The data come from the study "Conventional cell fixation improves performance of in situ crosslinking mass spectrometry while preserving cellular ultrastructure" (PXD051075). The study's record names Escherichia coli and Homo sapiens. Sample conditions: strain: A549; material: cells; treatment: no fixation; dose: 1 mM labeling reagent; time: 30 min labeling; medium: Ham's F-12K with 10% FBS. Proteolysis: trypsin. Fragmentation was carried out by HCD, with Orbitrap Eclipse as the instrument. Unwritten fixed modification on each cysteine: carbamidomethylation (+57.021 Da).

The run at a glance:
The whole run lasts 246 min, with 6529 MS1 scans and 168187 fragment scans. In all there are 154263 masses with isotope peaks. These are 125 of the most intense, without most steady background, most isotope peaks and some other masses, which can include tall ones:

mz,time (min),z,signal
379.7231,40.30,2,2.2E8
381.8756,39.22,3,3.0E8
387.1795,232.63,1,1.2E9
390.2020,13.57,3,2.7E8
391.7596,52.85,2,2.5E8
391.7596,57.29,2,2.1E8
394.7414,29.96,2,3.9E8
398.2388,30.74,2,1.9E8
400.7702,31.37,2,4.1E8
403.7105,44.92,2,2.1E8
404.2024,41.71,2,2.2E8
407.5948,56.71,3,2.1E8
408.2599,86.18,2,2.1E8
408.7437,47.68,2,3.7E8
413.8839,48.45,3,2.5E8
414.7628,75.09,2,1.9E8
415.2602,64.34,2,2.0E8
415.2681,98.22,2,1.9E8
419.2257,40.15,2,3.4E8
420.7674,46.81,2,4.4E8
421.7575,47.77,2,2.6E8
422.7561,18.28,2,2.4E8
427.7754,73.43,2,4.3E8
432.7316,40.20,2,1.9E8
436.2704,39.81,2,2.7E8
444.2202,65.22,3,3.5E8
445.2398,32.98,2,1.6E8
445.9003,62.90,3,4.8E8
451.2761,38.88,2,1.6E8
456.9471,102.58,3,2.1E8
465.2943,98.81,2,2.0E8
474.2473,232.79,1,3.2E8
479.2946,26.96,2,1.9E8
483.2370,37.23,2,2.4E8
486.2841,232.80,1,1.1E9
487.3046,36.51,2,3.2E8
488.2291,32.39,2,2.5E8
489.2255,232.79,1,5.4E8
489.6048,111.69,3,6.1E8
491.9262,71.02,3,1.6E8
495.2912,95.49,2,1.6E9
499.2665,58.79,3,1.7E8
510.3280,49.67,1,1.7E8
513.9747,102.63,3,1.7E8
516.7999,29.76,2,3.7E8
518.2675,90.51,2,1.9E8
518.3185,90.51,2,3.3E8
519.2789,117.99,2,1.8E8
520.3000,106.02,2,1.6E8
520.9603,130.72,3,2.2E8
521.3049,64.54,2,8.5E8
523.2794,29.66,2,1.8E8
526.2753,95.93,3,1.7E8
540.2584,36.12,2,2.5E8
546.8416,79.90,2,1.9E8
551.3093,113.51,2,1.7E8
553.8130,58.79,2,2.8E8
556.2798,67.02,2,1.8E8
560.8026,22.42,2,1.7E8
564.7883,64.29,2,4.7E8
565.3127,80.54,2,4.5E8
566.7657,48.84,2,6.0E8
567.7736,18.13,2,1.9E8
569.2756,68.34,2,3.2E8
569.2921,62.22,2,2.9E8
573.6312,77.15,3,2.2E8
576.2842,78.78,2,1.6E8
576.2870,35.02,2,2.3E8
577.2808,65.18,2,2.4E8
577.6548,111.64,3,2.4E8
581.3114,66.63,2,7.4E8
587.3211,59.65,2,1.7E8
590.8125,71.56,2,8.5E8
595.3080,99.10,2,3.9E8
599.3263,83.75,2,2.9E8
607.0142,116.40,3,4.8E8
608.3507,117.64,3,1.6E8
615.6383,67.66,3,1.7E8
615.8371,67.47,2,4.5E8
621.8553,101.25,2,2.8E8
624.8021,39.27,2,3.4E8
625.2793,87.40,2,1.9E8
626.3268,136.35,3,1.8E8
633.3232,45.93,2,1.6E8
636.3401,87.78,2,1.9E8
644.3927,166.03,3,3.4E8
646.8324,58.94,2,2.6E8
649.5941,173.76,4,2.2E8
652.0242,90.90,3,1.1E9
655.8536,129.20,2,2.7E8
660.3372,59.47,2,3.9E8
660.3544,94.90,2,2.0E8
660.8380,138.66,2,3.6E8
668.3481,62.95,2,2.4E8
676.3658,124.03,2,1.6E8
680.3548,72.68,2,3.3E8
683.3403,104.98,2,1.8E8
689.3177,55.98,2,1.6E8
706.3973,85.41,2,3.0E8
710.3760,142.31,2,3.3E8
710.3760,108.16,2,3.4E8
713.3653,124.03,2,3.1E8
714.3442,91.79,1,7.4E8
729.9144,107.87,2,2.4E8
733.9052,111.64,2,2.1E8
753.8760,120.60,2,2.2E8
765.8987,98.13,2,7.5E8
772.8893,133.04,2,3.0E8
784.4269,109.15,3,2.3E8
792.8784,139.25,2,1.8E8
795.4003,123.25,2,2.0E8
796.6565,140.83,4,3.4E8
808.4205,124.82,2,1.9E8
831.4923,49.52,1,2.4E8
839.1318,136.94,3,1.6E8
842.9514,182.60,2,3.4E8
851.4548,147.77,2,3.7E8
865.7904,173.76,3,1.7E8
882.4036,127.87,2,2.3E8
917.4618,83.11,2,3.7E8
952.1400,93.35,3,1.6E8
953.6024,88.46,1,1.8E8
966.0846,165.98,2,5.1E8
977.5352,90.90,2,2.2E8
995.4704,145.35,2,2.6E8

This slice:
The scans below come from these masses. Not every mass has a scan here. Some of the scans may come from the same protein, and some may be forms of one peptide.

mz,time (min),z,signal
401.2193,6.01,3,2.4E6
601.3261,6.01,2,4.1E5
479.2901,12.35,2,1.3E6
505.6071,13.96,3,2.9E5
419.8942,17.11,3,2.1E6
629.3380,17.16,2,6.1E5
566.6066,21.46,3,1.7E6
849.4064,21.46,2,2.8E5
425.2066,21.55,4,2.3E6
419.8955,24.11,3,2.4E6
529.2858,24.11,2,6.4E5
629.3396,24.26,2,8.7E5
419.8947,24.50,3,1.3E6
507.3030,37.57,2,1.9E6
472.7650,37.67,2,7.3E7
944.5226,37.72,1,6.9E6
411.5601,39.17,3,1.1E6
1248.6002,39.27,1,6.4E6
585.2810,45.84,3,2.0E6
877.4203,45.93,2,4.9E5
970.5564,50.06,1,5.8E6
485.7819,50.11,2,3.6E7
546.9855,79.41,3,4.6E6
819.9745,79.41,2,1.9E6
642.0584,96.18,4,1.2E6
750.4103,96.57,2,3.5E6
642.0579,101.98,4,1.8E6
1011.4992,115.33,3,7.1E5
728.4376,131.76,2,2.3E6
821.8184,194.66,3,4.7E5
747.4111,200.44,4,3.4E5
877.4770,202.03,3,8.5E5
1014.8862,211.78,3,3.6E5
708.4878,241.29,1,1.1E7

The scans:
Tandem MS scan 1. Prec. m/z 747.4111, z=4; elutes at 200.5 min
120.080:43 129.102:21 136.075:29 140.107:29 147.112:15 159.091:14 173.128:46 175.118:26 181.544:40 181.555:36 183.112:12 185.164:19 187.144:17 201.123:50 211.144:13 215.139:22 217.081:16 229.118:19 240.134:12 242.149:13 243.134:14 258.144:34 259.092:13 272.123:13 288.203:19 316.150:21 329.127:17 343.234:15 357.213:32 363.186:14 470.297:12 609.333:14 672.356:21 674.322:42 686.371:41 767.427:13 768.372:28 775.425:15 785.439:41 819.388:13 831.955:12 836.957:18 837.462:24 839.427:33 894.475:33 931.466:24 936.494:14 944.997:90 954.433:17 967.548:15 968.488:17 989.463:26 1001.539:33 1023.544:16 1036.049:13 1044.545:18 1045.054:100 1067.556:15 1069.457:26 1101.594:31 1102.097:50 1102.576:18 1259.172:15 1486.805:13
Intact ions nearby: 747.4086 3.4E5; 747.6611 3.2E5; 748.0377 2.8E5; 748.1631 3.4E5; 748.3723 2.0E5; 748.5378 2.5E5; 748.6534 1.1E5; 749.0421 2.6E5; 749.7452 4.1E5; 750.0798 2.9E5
Match: ISGLVTDVISLTDSVQELENKIEKVEK
Chance of being right: 0.90
Alternatives: none close
Matched peaks: 147.112 (y1); 1486.805 (y12); 836.957 (y14^2); 894.475 (y15^2); 944.997 (y16^2); 1001.539 (y17^2); 1045.054 (y18^2); 1101.594 (y19^2); 1259.172 (y22^2); 201.123 (b2); 258.144 (b3); 470.297 (b5); 686.371 (b7); 785.439 (b8); 129.102 (y1-18); 357.213 (y3-18); 1036.049 (y18-18^2); 183.112 (b2-18); 240.134 (b3-18); 767.427 (b8-18); 967.548 (b10-18); 173.128 (a2); 187.144 (int. LT-28); 215.139 (int. LT); 217.081 (int. TD); 229.118 (int. VE); 243.134 (int. EL); 316.150 (int. VTD); 837.462 (y14^2 13C); 1102.097 (y19^2 13C)

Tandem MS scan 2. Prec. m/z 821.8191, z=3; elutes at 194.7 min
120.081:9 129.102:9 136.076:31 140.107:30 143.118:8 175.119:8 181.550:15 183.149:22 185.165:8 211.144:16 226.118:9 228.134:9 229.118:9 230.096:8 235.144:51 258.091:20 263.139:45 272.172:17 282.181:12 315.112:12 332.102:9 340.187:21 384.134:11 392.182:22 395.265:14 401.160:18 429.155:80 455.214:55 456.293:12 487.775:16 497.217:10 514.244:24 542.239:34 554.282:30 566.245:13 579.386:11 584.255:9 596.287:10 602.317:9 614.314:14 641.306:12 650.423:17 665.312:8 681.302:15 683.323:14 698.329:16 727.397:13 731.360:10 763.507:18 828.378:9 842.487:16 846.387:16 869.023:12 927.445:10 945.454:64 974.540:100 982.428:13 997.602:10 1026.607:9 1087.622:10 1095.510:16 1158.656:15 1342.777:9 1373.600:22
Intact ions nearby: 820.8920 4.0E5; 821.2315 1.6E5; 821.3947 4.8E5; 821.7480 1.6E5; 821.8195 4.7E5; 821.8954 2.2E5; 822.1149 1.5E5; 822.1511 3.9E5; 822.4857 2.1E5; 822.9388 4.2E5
Match: AVDSQILPK[Propionyl]IK[Propionyl]AIPQLQGYLR
Chance of being right: 0.40
Alternatives: none close
Matched peaks: 175.119 (y1); 974.540 (y8); 487.775 (y8^2); 1087.622 (y9); 1158.656 (y10); 1342.777 (y11); 869.023 (y14^2); 614.314 (b6); 727.397 (b7); 143.118 (a2); 136.076 (immonium Y)

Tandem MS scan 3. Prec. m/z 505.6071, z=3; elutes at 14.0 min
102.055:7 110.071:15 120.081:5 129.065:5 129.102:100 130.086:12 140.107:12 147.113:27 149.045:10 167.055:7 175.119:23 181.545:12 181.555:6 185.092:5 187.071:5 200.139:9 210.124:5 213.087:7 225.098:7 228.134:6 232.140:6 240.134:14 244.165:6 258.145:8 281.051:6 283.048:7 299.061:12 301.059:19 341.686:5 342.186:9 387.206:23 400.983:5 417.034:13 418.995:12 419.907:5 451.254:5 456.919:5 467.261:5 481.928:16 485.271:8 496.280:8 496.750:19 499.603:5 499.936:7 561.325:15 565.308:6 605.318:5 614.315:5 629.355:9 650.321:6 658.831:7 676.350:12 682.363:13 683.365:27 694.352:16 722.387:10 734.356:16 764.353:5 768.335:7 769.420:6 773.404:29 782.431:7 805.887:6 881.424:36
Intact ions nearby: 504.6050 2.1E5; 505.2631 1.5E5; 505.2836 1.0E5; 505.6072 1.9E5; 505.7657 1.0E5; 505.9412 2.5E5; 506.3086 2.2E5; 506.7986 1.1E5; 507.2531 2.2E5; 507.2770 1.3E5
Match: AGEKVEKPDTK[Propionyl]EK
Chance of being right: 0.90
Alternatives: none close
Matched peaks: 147.113 (y1); 561.325 (y4); 676.350 (y5); 773.404 (y6); 387.206 (y6^2); 451.254 (y7^2); 565.308 (y9^2); 629.355 (y10^2); 419.907 (y10^3); 722.387 (y12^2); 481.928 (y12^3); 129.065 (b2); 485.271 (b5); 614.315 (b6); 129.102 (y1-18); 130.086 (y1-17); 258.145 (y2-18); 185.092 (b4-17^2); 467.261 (b5-18); 499.603 (precursor-18^3); 499.936 (precursor-17^3); 102.055 (immonium E)

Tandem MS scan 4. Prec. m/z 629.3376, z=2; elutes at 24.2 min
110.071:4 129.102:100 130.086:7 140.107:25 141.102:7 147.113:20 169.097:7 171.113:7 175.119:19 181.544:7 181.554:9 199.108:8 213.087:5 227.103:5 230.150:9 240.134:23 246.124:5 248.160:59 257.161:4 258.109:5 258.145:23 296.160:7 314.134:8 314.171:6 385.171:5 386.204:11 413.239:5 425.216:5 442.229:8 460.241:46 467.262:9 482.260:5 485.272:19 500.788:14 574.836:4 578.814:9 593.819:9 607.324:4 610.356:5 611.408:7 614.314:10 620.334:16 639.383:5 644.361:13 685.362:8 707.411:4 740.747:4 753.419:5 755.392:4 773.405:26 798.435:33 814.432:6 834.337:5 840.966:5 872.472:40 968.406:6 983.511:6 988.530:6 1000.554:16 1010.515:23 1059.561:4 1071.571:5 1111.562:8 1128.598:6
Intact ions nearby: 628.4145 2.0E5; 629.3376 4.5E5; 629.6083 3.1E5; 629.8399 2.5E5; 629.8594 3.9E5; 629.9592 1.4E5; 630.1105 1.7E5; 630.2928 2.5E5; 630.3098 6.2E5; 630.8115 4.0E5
Compared with scan 3, the neutral mass is about 257.14 Da lighter. Recurring here: scan 3's b5, b6 and y1. Shifted by that mass, divided by the ion's charge: that scan's y10^2 to 500.788 (y8^2 here), y12^2 to 593.819 (y10^2 here).
Match: AGEKVEK[Propionyl]PDTK
Chance of being right: 0.90
Alternatives: none close
Matched peaks: 147.113 (y1); 248.160 (y2); 460.241 (y4); 644.361 (y5); 773.405 (y6); 872.472 (y7); 500.788 (y8^2); 593.819 (y10^2); 258.109 (b3); 386.204 (b4); 485.272 (b5); 614.314 (b6); 798.435 (b7); 1010.515 (b9); 1111.562 (b10); 129.102 (y1-18); 130.086 (y1-17); 230.150 (y2-18); 442.229 (y4-18); 314.171 (y5-17^2); 755.392 (y6-18); 467.262 (b5-18); 620.334 (precursor-18^2); 213.087 (int. PD); 240.134 (int. EK-18); 258.145 (int. EK); 314.134 (int. PDT); 413.239 (int. VEK[Propionyl])

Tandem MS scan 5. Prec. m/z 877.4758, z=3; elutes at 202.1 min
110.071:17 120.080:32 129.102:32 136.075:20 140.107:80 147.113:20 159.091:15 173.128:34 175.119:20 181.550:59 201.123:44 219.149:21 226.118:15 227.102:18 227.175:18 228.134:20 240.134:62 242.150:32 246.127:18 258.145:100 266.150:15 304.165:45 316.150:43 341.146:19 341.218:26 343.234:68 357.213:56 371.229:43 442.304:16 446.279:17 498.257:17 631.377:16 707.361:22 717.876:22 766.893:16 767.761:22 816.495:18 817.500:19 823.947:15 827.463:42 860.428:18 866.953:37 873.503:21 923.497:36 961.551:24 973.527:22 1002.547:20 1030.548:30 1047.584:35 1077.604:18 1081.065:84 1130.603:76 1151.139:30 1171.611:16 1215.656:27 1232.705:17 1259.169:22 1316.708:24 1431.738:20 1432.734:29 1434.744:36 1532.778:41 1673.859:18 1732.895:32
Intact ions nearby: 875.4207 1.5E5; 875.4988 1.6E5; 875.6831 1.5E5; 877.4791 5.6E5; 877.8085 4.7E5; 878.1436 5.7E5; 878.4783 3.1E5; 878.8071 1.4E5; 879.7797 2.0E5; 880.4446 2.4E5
Compared with scan 1, the neutral mass is about 356.21 Da lighter. Shared peaks include scan 1's b2, b3 and y1. Shifted by that mass, divided by the ion's charge: that scan's y12 to 1130.603 (y9 here), y16^2 to 766.893 (y13^2 here), y18^2 to 866.953 (y15^2 here), y19^2 to 923.497 (y16^2 here), y22^2 to 1081.065 (y19^2 here).
Match: ISGLVTDVISLTDSVQELENKIEK
Chance of being right: 0.99
Alternatives: none close
Matched peaks: 147.113 (y1); 631.377 (y5); 873.503 (y7); 1002.547 (y8); 1130.603 (y9); 1316.708 (y11); 1431.738 (y12); 1532.778 (y13); 766.893 (y13^2); 1732.895 (y15); 866.953 (y15^2); 923.497 (y16^2); 1030.548 (y18^2); 1081.065 (y19^2); 1215.656 (y22^2); 1259.169 (y23^2); 201.123 (b2); 258.145 (b3); 371.229 (b4); 129.102 (y1-18); 707.361 (y12-18^2); 240.134 (b3-18); 173.128 (a2); 343.234 (a4); 228.134 (int. VQ); 316.150 (int. VTD); 357.213 (int. SGLV); 1432.734 (y12 13C)

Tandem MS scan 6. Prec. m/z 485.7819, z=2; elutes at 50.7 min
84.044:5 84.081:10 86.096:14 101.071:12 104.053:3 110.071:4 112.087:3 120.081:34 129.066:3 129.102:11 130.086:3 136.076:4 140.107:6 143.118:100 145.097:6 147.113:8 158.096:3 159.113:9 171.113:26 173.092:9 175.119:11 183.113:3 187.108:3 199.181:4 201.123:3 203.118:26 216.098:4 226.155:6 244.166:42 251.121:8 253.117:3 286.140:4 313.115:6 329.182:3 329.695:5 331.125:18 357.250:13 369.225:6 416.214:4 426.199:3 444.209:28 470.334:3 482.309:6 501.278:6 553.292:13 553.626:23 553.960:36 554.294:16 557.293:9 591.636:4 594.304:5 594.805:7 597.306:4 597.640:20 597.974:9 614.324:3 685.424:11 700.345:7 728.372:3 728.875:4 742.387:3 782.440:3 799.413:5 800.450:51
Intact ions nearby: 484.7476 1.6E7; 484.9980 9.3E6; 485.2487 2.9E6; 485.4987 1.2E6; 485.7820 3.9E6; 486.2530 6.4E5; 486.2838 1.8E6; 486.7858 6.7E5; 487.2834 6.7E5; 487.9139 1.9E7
Match: AVDSQILPK
Chance of being right: 0.99
Alternatives: none close
Matched peaks: 147.113 (y1); 244.166 (y2); 357.250 (y3); 470.334 (y4); 685.424 (y6); 800.450 (y7); 171.113 (b2); 286.140 (b3); 129.102 (y1-18); 130.086 (y1-17); 226.155 (y2-18); 782.440 (y7-18); 143.118 (a2); 313.115 (int. DSQ-18); 329.182 (int. SQI); 331.125 (int. DSQ); 444.209 (int. DSQI); 84.044 (immonium Q-17); 84.081 (immonium K-17); 86.096 (immonium L/I); 101.071 (immonium Q)

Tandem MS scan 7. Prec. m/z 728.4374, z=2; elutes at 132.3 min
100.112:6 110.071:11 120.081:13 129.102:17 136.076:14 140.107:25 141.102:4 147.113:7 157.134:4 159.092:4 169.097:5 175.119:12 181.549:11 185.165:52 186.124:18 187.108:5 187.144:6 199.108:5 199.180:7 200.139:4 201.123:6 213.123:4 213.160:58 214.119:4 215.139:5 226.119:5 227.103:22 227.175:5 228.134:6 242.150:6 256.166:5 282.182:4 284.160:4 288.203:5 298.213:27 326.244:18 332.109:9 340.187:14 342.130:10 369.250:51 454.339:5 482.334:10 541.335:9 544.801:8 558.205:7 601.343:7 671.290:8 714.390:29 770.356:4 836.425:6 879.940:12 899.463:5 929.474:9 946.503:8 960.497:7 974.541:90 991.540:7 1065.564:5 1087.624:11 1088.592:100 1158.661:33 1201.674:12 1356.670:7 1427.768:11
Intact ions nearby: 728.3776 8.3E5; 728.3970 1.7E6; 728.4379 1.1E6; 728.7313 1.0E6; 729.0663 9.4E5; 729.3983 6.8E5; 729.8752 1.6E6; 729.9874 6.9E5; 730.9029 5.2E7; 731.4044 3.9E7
Match: IK[Propionyl]AIPQLQGYLR
Chance of being right: 0.40
Alternatives: none close
Matched peaks: 175.119 (y1); 288.203 (y2); 974.541 (y8); 1087.624 (y9); 1158.661 (y10); 298.213 (b2); 369.250 (b3); 482.334 (b4); 454.339 (a4); 282.182 (int. AIP); 136.076 (immonium Y)

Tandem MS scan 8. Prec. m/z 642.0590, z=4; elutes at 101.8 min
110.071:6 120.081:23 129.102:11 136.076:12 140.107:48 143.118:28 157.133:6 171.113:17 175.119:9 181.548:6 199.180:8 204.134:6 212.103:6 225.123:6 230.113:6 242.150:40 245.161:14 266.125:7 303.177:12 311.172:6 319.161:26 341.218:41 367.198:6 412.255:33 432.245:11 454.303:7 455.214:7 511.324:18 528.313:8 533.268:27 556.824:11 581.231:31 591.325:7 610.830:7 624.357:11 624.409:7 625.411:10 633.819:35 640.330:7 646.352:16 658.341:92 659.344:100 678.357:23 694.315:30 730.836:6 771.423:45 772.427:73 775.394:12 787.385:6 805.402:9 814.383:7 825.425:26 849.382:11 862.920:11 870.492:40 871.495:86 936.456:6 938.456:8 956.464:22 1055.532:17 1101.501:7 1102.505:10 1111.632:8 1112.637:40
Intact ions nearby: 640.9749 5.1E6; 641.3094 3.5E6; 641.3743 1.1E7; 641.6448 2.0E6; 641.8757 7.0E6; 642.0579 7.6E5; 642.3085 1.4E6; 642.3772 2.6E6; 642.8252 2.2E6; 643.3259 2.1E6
Match: HQEGEIFDTEKEK[Propionyl]YEITEQR
Chance of being right: 0.60
Alternatives: HQEGEIFDTEK[Propionyl]EKYEITEQR, probability 0.25
The fragments leave the site open.
Matched peaks (first sequence): 175.119 (y1); 303.177 (y2); 533.268 (y4); 646.352 (y5); 775.394 (y6); 938.456 (y7); 805.402 (y12^2); 862.920 (y13^2); 936.456 (y14^2); 266.125 (b2); 581.231 (b5); 694.315 (b6); 814.383 (b13^2); 110.071 (immonium H); 120.081 (immonium F); 136.076 (immonium Y)

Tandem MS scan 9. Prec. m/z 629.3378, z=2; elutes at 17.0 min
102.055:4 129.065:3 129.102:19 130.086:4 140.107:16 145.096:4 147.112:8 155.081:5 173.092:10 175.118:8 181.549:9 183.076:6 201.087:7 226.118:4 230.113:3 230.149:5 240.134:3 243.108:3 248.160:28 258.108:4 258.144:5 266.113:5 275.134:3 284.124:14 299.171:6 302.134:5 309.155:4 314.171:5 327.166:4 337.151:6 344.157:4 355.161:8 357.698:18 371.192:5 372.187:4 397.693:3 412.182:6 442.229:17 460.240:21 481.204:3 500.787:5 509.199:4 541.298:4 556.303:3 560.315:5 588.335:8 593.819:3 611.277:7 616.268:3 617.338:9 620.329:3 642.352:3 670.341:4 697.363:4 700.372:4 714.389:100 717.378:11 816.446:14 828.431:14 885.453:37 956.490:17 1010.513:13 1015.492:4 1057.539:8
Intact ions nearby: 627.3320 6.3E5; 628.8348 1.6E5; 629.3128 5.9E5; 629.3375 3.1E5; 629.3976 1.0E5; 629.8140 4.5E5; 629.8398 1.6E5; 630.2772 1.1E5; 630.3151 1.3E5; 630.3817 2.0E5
Same precursor as scan 4, but 7 min earlier. A modification may sit on another residue here, which would move the fragments between the two sites. The peaks in common include that scan's b3, b9, y1, y2, y4, y8^2 and y10^2.
Match: AGEK[Propionyl]VEKPDTK
Chance of being right: 0.90
Alternatives: none close
Matched peaks: 147.112 (y1); 248.160 (y2); 460.240 (y4); 588.335 (y5); 717.378 (y6); 816.446 (y7); 500.787 (y8^2); 593.819 (y10^2); 129.065 (b2); 258.108 (b3); 442.229 (b4); 541.298 (b5); 670.341 (b6); 1010.513 (b9); 129.102 (y1-18); 130.086 (y1-17); 230.149 (y2-18); 556.303 (y9-18^2); 230.113 (a3); 620.329 (precursor-18^2); 371.192 (int. GEK[Propionyl]); 102.055 (immonium E)

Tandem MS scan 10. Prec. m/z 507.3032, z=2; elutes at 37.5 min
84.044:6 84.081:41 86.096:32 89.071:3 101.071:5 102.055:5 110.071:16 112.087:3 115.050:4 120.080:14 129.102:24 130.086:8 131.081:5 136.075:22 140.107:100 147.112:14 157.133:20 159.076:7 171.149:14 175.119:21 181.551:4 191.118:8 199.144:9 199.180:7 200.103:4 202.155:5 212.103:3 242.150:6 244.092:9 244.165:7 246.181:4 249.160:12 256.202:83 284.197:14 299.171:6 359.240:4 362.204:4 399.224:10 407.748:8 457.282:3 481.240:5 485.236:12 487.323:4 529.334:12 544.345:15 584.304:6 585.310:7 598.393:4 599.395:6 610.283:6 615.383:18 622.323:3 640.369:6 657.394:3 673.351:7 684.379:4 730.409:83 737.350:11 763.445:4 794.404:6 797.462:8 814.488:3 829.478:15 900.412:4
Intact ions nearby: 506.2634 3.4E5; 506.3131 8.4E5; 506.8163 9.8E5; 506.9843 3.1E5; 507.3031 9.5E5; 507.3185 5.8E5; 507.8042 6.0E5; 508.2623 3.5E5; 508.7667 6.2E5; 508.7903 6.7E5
Match: K[Propionyl]VDAGGK[Propionyl]VK
Chance of being right: 0.90
Alternatives: none close
Matched peaks: 147.112 (y1); 246.181 (y2); 487.323 (y4); 244.165 (y4^2); 544.345 (y5); 615.383 (y6); 730.409 (y7); 829.478 (y8); 284.197 (b2); 399.224 (b3); 584.304 (b6); 129.102 (y1-18); 130.086 (y1-17); 157.133 (a1); 256.202 (a2); 244.092 (int. DAG); 299.171 (int. GGK[Propionyl]); 84.081 (immonium K-17)

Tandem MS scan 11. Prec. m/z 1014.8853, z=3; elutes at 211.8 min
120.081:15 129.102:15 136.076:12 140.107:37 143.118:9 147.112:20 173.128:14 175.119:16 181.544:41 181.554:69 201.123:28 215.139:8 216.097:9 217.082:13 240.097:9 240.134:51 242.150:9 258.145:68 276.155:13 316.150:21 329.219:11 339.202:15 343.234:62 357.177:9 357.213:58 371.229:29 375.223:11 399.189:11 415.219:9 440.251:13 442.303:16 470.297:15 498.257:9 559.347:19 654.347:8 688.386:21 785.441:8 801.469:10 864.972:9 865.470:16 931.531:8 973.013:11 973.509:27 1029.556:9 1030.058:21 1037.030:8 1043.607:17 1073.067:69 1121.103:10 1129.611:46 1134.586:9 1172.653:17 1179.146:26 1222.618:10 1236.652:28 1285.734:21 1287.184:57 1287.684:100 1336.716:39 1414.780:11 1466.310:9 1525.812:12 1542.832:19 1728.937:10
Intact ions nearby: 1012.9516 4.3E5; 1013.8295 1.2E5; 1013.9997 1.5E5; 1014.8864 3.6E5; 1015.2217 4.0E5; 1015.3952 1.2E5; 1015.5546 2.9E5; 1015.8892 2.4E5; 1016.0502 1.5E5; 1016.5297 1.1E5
Compared with scan 1, this peptide measures about 56.02 Da heavier. Recurring here: scan 1's b2, b3, b5, b8 and y1. Shifted by that mass, divided by the ion's charge: that scan's y12 to 1542.832, y14^2 to 864.972, y16^2 to 973.013, y17^2 to 1029.556, y18^2 to 1073.067.
Match: ISGLVTDVISLTDSVQELENKIEK[Propionyl]VEK
Chance of being right: 0.90
Alternatives: none close
Matched peaks: 147.112 (y1); 276.155 (y2); 375.223 (y3); 559.347 (y4); 688.386 (y5); 801.469 (y6); 1043.607 (y8); 1172.653 (y9); 1285.734 (y10); 1414.780 (y11); 1542.832 (y12); 1728.937 (y14); 864.972 (y14^2); 973.013 (y16^2); 1029.556 (y17^2); 1073.067 (y18^2); 1129.611 (y19^2); 1179.146 (y20^2); 1236.652 (y21^2); 1287.184 (y22^2); 1336.716 (y23^2); 201.123 (b2); 258.145 (b3); 371.229 (b4); 470.297 (b5); 785.441 (b8); 129.102 (y1-18); 357.213 (y3-18); 1525.812 (y12-17); 1121.103 (y19-17^2); 240.134 (b3-18); 173.128 (a2); 343.234 (a4); 442.303 (a5); 215.139 (int. LT); 217.082 (int. TD); 316.150 (int. VTD); 357.177 (int. VQE); 415.219 (int. VTDV); 865.470 (y14^2 13C); 1030.058 (y17^2 13C); 1287.684 (y22^2 13C)

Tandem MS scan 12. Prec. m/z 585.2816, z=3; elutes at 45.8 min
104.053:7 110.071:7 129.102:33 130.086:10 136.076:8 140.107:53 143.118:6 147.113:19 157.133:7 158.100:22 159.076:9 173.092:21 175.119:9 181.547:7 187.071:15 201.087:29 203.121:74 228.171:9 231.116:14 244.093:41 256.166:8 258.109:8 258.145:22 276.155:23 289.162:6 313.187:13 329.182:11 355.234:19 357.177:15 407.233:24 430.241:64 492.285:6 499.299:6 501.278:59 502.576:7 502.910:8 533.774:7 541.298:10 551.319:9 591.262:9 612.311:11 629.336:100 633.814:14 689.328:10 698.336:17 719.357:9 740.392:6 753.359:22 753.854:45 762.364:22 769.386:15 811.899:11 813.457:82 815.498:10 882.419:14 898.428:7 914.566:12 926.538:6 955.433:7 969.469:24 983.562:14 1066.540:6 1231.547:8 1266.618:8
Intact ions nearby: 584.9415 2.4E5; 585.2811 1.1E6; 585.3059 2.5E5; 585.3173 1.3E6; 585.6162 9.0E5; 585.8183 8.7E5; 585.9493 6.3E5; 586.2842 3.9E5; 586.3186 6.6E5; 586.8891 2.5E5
Match: MVQEAEK[Propionyl]YKAEDEK
Chance of being right: 0.90
Alternatives: none close
Matched peaks: 147.113 (y1); 276.155 (y2); 591.262 (y5); 719.357 (y6); 882.419 (y7); 1066.540 (y8); 533.774 (y8^2); 1266.618 (y10); 633.814 (y10^2); 698.336 (y11^2); 762.364 (y12^2); 811.899 (y13^2); 231.116 (b2); 129.102 (y1-18); 130.086 (y1-17); 258.145 (y2-18); 689.328 (y11-18^2); 753.359 (y12-18^2); 753.854 (y12-17^2); 203.121 (a2); 329.182 (int. KAE); 357.177 (int. VQE); 104.053 (immonium M); 136.076 (immonium Y)

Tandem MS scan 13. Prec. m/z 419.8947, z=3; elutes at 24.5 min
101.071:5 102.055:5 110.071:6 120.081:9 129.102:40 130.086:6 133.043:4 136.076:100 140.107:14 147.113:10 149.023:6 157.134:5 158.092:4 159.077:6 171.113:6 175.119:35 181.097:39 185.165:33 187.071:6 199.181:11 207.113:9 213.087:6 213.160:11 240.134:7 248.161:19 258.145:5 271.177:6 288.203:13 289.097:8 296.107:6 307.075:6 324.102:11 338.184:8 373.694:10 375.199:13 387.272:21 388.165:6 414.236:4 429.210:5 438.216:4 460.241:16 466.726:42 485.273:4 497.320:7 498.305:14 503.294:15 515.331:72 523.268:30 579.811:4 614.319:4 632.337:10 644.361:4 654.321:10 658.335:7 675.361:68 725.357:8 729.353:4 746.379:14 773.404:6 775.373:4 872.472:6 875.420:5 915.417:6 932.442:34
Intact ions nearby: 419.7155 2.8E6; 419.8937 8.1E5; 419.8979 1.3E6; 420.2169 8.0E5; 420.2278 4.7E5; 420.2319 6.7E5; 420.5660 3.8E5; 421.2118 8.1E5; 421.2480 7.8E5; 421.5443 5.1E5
Match: VLIGENEKAER
Chance of being right: 0.90
Alternatives: none close
Matched peaks: 175.119 (y1); 375.199 (y3); 503.294 (y4); 632.337 (y5); 746.379 (y6); 373.694 (y6^2); 875.420 (y7); 438.216 (y7^2); 932.442 (y8); 466.726 (y8^2); 523.268 (y9^2); 579.811 (y10^2); 213.160 (b2); 158.092 (y1-17); 729.353 (y6-17); 429.210 (y7-18^2); 915.417 (y8-17); 185.165 (a2); 102.055 (immonium E)

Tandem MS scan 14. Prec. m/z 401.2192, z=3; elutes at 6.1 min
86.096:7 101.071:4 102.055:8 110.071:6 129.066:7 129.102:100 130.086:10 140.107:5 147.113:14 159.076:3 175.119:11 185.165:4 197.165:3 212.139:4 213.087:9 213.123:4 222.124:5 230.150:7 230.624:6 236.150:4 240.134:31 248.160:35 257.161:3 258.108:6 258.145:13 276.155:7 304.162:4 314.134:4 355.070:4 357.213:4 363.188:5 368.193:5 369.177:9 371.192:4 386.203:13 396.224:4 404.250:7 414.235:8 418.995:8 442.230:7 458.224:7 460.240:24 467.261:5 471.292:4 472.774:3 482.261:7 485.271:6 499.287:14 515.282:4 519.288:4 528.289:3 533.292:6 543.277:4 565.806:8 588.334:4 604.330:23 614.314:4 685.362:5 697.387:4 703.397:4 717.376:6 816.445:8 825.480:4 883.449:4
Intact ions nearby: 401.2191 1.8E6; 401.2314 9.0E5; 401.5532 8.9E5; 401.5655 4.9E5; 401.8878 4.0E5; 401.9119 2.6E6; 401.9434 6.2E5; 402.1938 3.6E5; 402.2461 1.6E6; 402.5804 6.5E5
Against scan 4, this peptide measures about 56.02 Da lighter. Recurring here: that scan's b3, b4, b5, b6, y1, y2 and y4. Shifted by that mass, divided by the ion's charge: scan 4's y5 to 588.334, y6 to 717.376, y7 to 816.445, y8^2 to 472.774, y10^2 to 565.806.
Match: AGEKVEKPDTK
Chance of being right: 0.99
Alternatives: none close
Matched peaks: 147.113 (y1); 248.160 (y2); 363.188 (y3); 460.240 (y4); 230.624 (y4^2); 588.334 (y5); 717.376 (y6); 816.445 (y7); 472.774 (y8^2); 565.806 (y10^2); 129.066 (b2); 258.108 (b3); 386.203 (b4); 485.271 (b5); 614.314 (b6); 129.102 (y1-18); 130.086 (y1-17); 230.150 (y2-18); 442.230 (y4-18); 528.289 (y9-18^2); 368.193 (b4-18); 369.177 (b4-17); 467.261 (b5-18); 101.071 (a2); 314.134 (int. PDT); 357.213 (int. EKV); 414.235 (int. GEKV); 102.055 (immonium E)
Looks chimeric with: KQEIVAEKEK, 3+, precursor 401.23. Ions: 257.161 (b2); 276.155 (y2); 404.250 (y3); 499.287 (b4); 533.292 (y4); 604.330 (y5); 703.397 (y6)

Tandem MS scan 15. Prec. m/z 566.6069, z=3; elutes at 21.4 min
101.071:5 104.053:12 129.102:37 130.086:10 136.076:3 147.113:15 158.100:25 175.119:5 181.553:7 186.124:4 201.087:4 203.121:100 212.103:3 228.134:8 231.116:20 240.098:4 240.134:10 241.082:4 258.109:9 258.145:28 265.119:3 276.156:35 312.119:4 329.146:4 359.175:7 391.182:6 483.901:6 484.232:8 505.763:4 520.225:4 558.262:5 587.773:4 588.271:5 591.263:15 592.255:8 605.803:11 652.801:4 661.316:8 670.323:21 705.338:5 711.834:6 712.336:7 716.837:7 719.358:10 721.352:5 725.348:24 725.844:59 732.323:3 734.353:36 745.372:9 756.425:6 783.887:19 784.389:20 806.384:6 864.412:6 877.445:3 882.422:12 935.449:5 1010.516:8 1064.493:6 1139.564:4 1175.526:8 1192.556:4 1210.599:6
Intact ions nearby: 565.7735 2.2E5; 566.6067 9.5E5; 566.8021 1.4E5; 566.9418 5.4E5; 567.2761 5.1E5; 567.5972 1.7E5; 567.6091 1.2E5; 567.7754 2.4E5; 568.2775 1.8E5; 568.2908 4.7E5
Relative to scan 12, this peptide measures about 56.02 Da lighter. The peaks in common include that scan's b2, y1, y2, y5, y6 and y7. Shifted by that mass, divided by the ion's charge: that scan's y8 to 1010.516, y8^2 to 505.763, y10 to 1210.599, y10^2 to 605.803, y11^2 to 670.323.
Match: MVQEAEKYKAEDEK
Chance of being right: 0.99
Alternatives: none close
Matched peaks: 147.113 (y1); 276.156 (y2); 391.182 (y3); 520.225 (y4); 591.263 (y5); 719.358 (y6); 882.422 (y7); 1010.516 (y8); 505.763 (y8^2); 1139.564 (y9); 1210.599 (y10); 605.803 (y10^2); 670.323 (y11^2); 734.353 (y12^2); 783.887 (y13^2); 231.116 (b2); 359.175 (b3); 711.834 (b12^2); 129.102 (y1-18); 130.086 (y1-17); 258.145 (y2-18); 864.412 (y7-18); 661.316 (y11-18^2); 725.348 (y12-18^2); 725.844 (y12-17^2); 203.121 (a2); 201.087 (int. EA); 228.134 (int. VQ); 240.098 (int. QE-18); 258.109 (int. QE); 329.146 (int. QEA); 101.071 (immonium Q); 104.053 (immonium M); 136.076 (immonium Y); 712.336 (b12^2 13C); 784.389 (y13^2 13C)

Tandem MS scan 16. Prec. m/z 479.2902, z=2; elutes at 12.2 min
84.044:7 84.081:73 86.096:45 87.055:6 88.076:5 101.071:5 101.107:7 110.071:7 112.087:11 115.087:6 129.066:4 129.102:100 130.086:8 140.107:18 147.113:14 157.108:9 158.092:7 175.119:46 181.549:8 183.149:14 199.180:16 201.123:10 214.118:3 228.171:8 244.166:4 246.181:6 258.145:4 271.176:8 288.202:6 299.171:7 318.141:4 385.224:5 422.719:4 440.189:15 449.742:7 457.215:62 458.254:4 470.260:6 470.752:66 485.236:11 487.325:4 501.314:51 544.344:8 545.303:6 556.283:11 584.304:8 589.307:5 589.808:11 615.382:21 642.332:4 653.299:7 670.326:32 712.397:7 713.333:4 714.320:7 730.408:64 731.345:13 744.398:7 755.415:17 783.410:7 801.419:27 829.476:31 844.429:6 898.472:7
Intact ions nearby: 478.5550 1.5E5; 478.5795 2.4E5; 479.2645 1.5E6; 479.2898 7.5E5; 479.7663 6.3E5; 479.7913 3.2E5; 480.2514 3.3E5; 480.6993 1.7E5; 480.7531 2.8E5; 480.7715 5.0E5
Against scan 10, this peptide measures about 56.03 Da lighter. The peaks in common include scan 10's y1, y2, y4, y4^2, y5, y6, y7 and y8. Shifted by that mass: scan 10's b2 to 228.171.
Match: KVDAGGK[Propionyl]VK
Chance of being right: 0.85
Alternatives: none close
Matched peaks: 147.113 (y1); 246.181 (y2); 487.325 (y4); 244.166 (y4^2); 544.344 (y5); 615.382 (y6); 730.408 (y7); 829.476 (y8); 228.171 (b2); 712.397 (b7); 129.102 (y1-18); 130.086 (y1-17); 101.107 (a1); 84.081 (immonium K-17)

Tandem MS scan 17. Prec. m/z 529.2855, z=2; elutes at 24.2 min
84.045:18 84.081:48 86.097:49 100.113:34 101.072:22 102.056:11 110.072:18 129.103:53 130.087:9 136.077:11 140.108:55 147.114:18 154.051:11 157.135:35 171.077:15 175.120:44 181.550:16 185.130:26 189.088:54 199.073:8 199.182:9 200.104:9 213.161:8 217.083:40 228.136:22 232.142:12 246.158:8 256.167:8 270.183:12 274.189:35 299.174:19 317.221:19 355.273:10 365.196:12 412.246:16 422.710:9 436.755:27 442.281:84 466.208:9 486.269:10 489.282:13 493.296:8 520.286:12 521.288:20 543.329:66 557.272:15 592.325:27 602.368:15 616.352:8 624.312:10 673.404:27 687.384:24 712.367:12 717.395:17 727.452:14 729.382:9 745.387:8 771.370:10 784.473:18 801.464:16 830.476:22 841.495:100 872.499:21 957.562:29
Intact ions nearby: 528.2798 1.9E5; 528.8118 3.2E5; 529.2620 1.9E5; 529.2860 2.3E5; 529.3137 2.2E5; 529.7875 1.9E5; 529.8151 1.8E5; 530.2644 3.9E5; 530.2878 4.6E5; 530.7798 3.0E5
Match: SEGGK[Propionyl]TPVAR
Chance of being right: 0.90
Alternatives: none close
Matched peaks: 175.120 (y1); 246.158 (y2); 442.281 (y4); 543.329 (y5); 727.452 (y6); 784.473 (y7); 841.495 (y8); 217.083 (b2); 412.246 (y8-18^2); 199.073 (b2-18); 189.088 (a2); 520.286 (precursor-18^2); 299.174 (int. GGK[Propionyl]); 84.045 (immonium E-18); 102.056 (immonium E)

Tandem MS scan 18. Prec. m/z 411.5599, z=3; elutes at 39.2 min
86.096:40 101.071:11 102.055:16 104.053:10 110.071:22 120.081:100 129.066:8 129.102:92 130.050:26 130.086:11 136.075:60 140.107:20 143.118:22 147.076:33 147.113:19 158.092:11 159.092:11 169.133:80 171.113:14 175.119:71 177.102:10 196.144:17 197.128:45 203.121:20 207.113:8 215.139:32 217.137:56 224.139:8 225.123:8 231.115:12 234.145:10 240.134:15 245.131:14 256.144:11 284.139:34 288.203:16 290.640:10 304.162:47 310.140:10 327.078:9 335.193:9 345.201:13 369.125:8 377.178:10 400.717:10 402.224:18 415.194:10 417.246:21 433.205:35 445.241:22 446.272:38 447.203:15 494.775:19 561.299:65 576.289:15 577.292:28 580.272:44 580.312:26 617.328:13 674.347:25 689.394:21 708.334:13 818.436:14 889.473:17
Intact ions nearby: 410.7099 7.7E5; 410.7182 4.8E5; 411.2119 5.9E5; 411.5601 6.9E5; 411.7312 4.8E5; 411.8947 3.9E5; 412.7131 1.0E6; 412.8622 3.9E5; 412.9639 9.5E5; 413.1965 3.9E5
Match: LMVAEKN[Deamidated]GTIR
Chance of being right: 0.99
Alternatives: none close
Matched peaks: 175.119 (y1); 288.203 (y2); 446.272 (y4); 561.299 (y5); 689.394 (y6); 345.201 (y6^2); 818.436 (y7); 889.473 (y8); 445.241 (y8^2); 494.775 (y9^2); 245.131 (b2); 158.092 (y1-17); 400.717 (y7-18^2); 217.137 (a2); 86.096 (immonium L/I); 102.055 (immonium E); 104.053 (immonium M)

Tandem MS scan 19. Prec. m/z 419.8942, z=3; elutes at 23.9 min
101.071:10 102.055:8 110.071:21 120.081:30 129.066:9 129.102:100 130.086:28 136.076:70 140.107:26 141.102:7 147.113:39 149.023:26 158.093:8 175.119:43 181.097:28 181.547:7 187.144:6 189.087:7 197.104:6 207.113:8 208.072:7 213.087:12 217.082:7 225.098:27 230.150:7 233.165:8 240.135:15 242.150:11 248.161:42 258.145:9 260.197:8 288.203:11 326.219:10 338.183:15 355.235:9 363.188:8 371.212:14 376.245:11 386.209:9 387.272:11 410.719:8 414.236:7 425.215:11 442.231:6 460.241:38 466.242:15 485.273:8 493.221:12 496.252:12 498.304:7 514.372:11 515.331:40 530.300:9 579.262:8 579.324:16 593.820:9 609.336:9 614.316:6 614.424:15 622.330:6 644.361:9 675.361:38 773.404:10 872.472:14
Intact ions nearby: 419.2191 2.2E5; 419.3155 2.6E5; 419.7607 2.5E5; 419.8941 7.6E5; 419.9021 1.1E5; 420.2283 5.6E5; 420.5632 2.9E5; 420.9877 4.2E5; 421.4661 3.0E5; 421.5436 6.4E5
The same neutral mass as scan 4, at another charge and at about the same time. Shared peaks include scan 4's b6, y1, y2, y4, y5, y6, y7 and y10^2.
Match: AGEKVEK[Propionyl]PDTK
Chance of being right: 0.90
Alternatives: none close
Matched peaks: 147.113 (y1); 248.161 (y2); 363.188 (y3); 460.241 (y4); 644.361 (y5); 773.404 (y6); 872.472 (y7); 593.820 (y10^2); 129.066 (b2); 485.273 (b5); 614.316 (b6); 129.102 (y1-18); 130.086 (y1-17); 230.150 (y2-18); 442.231 (y4-18); 101.071 (a2); 414.236 (int. GEKV); 102.055 (immonium E)

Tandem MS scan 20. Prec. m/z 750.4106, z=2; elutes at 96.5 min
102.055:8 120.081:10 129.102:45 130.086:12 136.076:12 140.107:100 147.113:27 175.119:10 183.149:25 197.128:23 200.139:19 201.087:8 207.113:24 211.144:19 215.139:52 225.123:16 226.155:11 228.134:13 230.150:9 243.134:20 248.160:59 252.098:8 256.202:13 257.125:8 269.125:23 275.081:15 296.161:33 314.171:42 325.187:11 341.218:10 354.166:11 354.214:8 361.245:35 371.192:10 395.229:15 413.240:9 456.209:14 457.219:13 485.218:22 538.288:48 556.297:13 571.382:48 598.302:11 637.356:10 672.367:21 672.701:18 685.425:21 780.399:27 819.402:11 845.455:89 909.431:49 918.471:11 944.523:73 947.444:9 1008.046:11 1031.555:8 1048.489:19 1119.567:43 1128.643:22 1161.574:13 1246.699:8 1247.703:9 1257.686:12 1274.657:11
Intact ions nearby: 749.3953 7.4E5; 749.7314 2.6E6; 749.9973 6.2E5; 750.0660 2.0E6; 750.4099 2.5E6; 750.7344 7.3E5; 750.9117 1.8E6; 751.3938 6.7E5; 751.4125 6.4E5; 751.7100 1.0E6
Match: ELEK[Propionyl]VCNPIITK
Chance of being right: 0.90
Alternatives: none close
Matched peaks: 147.113 (y1); 248.160 (y2); 361.245 (y3); 571.382 (y5); 685.425 (y6); 845.455 (y7); 944.523 (y8); 1128.643 (y9); 1257.686 (y10); 243.134 (b2); 556.297 (b4); 129.102 (y1-18); 130.086 (y1-17); 230.150 (y2-18); 225.123 (b2-18); 354.166 (b3-18); 538.288 (b4-18); 637.356 (b5-18); 102.055 (a1); 215.139 (a2); 183.149 (int. PI-28); 211.144 (int. PI); 275.081 (int. CN); 296.161 (int. EK[Propionyl]-18); 314.171 (int. EK[Propionyl]); 325.187 (int. NPI); 395.229 (int. EK[Propionyl]V-18); 413.240 (int. EK[Propionyl]V); 485.218 (int. CNPI)

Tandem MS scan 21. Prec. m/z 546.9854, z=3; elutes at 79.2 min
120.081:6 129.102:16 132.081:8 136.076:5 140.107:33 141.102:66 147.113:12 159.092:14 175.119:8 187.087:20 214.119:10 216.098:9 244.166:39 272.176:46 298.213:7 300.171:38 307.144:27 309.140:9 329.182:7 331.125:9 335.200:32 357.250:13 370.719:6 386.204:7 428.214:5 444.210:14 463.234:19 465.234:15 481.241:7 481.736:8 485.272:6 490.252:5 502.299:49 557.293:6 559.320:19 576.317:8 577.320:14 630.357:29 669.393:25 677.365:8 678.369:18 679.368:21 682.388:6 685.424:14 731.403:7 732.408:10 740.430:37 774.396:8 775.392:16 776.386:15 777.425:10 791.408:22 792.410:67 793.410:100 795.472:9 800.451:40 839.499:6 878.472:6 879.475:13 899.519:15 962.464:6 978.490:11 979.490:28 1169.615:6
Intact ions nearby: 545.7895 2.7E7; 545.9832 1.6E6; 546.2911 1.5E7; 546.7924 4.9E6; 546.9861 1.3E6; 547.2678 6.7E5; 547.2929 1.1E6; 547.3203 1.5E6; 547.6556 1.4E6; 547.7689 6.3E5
Compared with scan 6, the neutral mass is about 668.39 Da heavier. The peaks in common include that scan's y1, y2, y3, y6 and y7. Shifted by that mass: scan 6's b2 to 839.499 (b7 here).
Match: KIDQK[Propionyl]AVDSQILPK
Chance of being right: 0.85
Alternatives: K[Propionyl]IDQKAVDSQILPK, probability 0.05
The fragments leave the site open.
Matched peaks (first sequence): 147.113 (y1); 244.166 (y2); 357.250 (y3); 685.424 (y6); 800.451 (y7); 899.519 (y8); 485.272 (b4); 669.393 (b5); 335.200 (b5^2); 740.430 (b6); 370.719 (b6^2); 839.499 (b7); 1169.615 (b10); 129.102 (y1-18); 329.182 (int. SQI); 331.125 (int. DSQ); 428.214 (int. DQK[Propionyl]); 444.210 (int. DSQI)

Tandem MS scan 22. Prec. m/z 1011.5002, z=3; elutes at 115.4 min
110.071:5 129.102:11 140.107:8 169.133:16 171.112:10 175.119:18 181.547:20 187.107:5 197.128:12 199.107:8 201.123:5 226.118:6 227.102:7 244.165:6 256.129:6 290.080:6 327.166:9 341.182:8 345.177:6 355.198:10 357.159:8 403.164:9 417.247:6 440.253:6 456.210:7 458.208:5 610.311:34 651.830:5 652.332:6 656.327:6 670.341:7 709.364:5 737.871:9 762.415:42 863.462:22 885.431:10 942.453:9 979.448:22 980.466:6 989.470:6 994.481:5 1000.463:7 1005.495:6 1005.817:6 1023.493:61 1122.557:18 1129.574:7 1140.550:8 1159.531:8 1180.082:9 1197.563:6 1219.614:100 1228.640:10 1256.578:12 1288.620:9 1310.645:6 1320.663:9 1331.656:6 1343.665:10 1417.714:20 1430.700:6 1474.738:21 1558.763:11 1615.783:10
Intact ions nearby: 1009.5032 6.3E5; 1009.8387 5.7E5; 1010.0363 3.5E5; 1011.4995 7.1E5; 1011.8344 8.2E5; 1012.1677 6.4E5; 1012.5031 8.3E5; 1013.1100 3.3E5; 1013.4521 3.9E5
Match: VSGTLDTPEKTVDSQGPTPVCTPTFLER
Chance of being right: 0.99
Alternatives: none close
Matched peaks: 175.119 (y1); 417.247 (y3); 762.415 (y6); 863.462 (y7); 1023.493 (y8); 1122.557 (y9); 1219.614 (y10); 610.311 (y10^2); 1320.663 (y11); 1417.714 (y12); 709.364 (y12^2); 1474.738 (y13); 737.871 (y13^2); 1180.082 (y21^2); 187.107 (b2); 345.177 (b4); 1129.574 (b11); 1228.640 (b12); 1343.665 (b13); 1430.700 (b14); 1558.763 (b15); 1615.783 (b16); 651.830 (y11-18^2); 994.481 (y18-17^2); 226.118 (b3-18); 327.166 (b4-18); 440.253 (b5-18); 656.327 (b7-18); 1005.817 (precursor-17^3); 169.133 (int. PV-28); 171.112 (int. TP-28); 197.128 (int. PV); 199.107 (int. TP); 201.123 (int. TV); 227.102 (int. PE); 256.129 (int. GPT); 355.198 (int. PEK); 357.159 (int. PVC); 458.208 (int. TPVC); 670.341 (int. PEKTVD); 652.332 (y11-18^2 13C)

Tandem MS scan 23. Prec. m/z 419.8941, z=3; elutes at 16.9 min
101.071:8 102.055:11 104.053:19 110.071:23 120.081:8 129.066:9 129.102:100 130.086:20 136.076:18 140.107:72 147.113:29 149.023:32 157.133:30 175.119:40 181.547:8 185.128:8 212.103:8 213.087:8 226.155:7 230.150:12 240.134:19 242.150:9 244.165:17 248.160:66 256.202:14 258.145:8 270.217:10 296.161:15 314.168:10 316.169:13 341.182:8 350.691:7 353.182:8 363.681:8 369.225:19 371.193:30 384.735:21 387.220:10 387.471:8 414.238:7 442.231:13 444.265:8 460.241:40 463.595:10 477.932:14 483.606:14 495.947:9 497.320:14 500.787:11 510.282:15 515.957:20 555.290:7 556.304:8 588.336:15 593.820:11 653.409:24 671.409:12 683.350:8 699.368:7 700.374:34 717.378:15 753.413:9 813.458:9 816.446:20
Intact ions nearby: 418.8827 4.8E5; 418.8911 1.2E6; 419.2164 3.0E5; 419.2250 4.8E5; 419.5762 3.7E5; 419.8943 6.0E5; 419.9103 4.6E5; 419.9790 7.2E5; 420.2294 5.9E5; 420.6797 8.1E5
Same neutral mass as scan 4, at another charge, but 7 min earlier. A modification may sit on another residue here, which would move the fragments between the two sites. The peaks in common include scan 4's y1, y2, y4, y8^2 and y10^2.
Match: AGEK[Propionyl]VEKPDTK
Chance of being right: 0.90
Alternatives: none close
Matched peaks: 147.113 (y1); 248.160 (y2); 460.241 (y4); 588.336 (y5); 717.378 (y6); 816.446 (y7); 500.787 (y8^2); 593.820 (y10^2); 129.066 (b2); 442.231 (b4); 129.102 (y1-18); 130.086 (y1-17); 230.150 (y2-18); 699.368 (y6-18); 556.304 (y9-18^2); 101.071 (a2); 414.238 (a4); 341.182 (int. KPD); 353.182 (int. GEK[Propionyl]-18); 371.193 (int. GEK[Propionyl]); 102.055 (immonium E)

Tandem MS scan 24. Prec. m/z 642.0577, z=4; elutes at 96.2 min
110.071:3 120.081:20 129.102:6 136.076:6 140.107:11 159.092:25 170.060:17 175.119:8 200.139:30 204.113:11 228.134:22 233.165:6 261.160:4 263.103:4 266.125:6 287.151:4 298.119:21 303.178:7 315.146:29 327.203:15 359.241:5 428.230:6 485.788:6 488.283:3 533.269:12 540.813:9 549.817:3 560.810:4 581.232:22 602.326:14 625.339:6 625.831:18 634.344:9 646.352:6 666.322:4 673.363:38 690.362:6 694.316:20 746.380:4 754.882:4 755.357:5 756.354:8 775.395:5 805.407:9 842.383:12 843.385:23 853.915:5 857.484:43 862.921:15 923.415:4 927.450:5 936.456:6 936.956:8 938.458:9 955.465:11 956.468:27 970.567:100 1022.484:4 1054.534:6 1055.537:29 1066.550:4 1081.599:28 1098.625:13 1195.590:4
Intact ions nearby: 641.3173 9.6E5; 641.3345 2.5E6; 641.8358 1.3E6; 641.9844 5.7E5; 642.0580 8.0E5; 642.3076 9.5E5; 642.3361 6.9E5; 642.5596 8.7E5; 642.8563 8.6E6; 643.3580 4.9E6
Match: HQEGEIFDTEK[Propionyl]EKYEITEQR
Chance of being right: 0.85
Alternatives: none close
Matched peaks: 175.119 (y1); 303.178 (y2); 533.269 (y4); 646.352 (y5); 775.395 (y6); 938.458 (y7); 1066.550 (y8); 1195.590 (y9); 690.362 (y10^2); 754.882 (y11^2); 805.407 (y12^2); 862.921 (y13^2); 936.456 (y14^2); 266.125 (b2); 581.232 (b5); 694.316 (b6); 853.915 (y13-18^2); 927.450 (y14-18^2); 666.322 (a6); 110.071 (immonium H); 120.081 (immonium F); 136.076 (immonium Y); 936.956 (y14^2 13C)

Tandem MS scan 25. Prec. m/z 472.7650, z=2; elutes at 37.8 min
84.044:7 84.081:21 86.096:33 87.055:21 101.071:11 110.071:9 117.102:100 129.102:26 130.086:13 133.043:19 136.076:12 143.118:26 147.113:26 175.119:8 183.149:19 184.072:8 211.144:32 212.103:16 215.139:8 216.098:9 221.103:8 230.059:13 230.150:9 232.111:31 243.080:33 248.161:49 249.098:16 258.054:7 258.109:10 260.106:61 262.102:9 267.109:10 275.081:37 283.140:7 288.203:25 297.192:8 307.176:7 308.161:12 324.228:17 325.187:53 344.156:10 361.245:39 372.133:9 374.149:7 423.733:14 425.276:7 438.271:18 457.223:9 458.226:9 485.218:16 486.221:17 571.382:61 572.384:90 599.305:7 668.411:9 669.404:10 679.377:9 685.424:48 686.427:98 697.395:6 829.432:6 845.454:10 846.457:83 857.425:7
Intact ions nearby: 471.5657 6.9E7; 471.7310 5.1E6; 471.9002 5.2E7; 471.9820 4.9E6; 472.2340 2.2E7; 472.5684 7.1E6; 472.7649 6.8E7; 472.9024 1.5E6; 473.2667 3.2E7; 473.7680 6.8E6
Relative to scan 20, this peptide measures about 555.29 Da lighter. Shared peaks include scan 20's y1, y2, y3, y5, y6 and y7.
Match: VCNPIITK
Chance of being right: 0.99
Alternatives: none close
Matched peaks: 147.113 (y1); 248.161 (y2); 361.245 (y3); 571.382 (y5); 685.424 (y6); 845.454 (y7); 260.106 (b2); 374.149 (b3); 129.102 (y1-18); 130.086 (y1-17); 230.150 (y2-18); 232.111 (a2); 324.228 (int. PII); 325.187 (int. NPI); 372.133 (int. CNP); 425.276 (int. PIIT); 438.271 (int. NPII); 485.218 (int. CNPI); 84.081 (immonium K-17); 86.096 (immonium L/I); 87.055 (immonium N); 133.043 (immonium C(cam))

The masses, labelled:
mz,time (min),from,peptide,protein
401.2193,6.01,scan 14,AGEKVEKPDTK,RPL6
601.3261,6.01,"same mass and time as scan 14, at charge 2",AGEKVEKPDTK,RPL6
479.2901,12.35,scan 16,KVDAGGK[Propionyl]VK,RPL6
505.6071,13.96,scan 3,AGEKVEKPDTK[Propionyl]EK,RPL6
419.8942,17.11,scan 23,AGEK[Propionyl]VEKPDTK,RPL6
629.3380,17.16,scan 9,AGEK[Propionyl]VEKPDTK,RPL6
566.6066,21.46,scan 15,MVQEAEKYKAEDEK,HSPA8
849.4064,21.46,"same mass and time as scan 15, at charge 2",MVQEAEKYKAEDEK,HSPA8
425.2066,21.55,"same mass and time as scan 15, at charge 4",MVQEAEKYKAEDEK,HSPA8
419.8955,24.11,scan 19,AGEKVEK[Propionyl]PDTK,RPL6
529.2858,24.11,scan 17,SEGGK[Propionyl]TPVAR,IKBIP
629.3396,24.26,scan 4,AGEKVEK[Propionyl]PDTK,RPL6
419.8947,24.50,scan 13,VLIGENEKAER,-
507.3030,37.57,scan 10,K[Propionyl]VDAGGK[Propionyl]VK,RPL6
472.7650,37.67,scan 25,VCNPIITK,HSPA8
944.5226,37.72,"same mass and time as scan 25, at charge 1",VCNPIITK,HSPA8
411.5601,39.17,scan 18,LMVAEKN[Deamidated]GTIR,NUP37
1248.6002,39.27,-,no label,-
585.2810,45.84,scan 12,MVQEAEK[Propionyl]YKAEDEK,HSPA8
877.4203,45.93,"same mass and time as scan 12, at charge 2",MVQEAEK[Propionyl]YKAEDEK,HSPA8
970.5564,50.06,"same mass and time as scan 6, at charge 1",AVDSQILPK,RPL6
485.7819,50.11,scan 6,AVDSQILPK,RPL6
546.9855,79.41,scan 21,KIDQK[Propionyl]AVDSQILPK (site uncertain),RPL6
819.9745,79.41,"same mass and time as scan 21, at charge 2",KIDQK[Propionyl]AVDSQILPK (site uncertain),RPL6
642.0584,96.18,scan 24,HQEGEIFDTEK[Propionyl]EKYEITEQR,RPL6
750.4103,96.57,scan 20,ELEK[Propionyl]VCNPIITK,HSPA8
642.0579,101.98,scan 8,HQEGEIFDTEKEK[Propionyl]YEITEQR (site uncertain),RPL6
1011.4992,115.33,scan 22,VSGTLDTPEKTVDSQGPTPVCTPTFLER,NIFK
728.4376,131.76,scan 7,IK[Propionyl]AIPQLQGYLR (only a guess),"RPL6, if the peptide is right"
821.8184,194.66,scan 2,AVDSQILPK[Propionyl]IK[Propionyl]AIPQLQGYLR (only a guess),"RPL6, if the peptide is right"
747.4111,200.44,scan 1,ISGLVTDVISLTDSVQELENKIEKVEK,IKBIP
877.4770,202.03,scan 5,ISGLVTDVISLTDSVQELENKIEK,IKBIP
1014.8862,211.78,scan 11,ISGLVTDVISLTDSVQELENKIEK[Propionyl]VEK,IKBIP
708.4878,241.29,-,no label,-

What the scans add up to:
- Scans 1, 5, 11 and 17: 3 peptides of Inhibitor of nuclear factor kappa-B kinase-interacting protein (IKBIP, Q70UQ0). These scans cover residues 24-33 and 182-208 of its 350 residues.
- Scans 3, 4, 6, 8, 9, 10, 14, 16, 19, 21, 23 and 24: 6 peptides of Large ribosomal subunit protein eL6 (RPL6, Q02878). These scans cover residues 2-14, 20-28 and 227-260 of its 288 residues. Scans 2 and 7 may belong here too.
- Scans 12, 15, 20 and 25: 3 peptides of Heat shock cognate 71 kDa protein (HSPA8, P11142). These scans cover residues 518-531 and 598-609 of its 646 residues.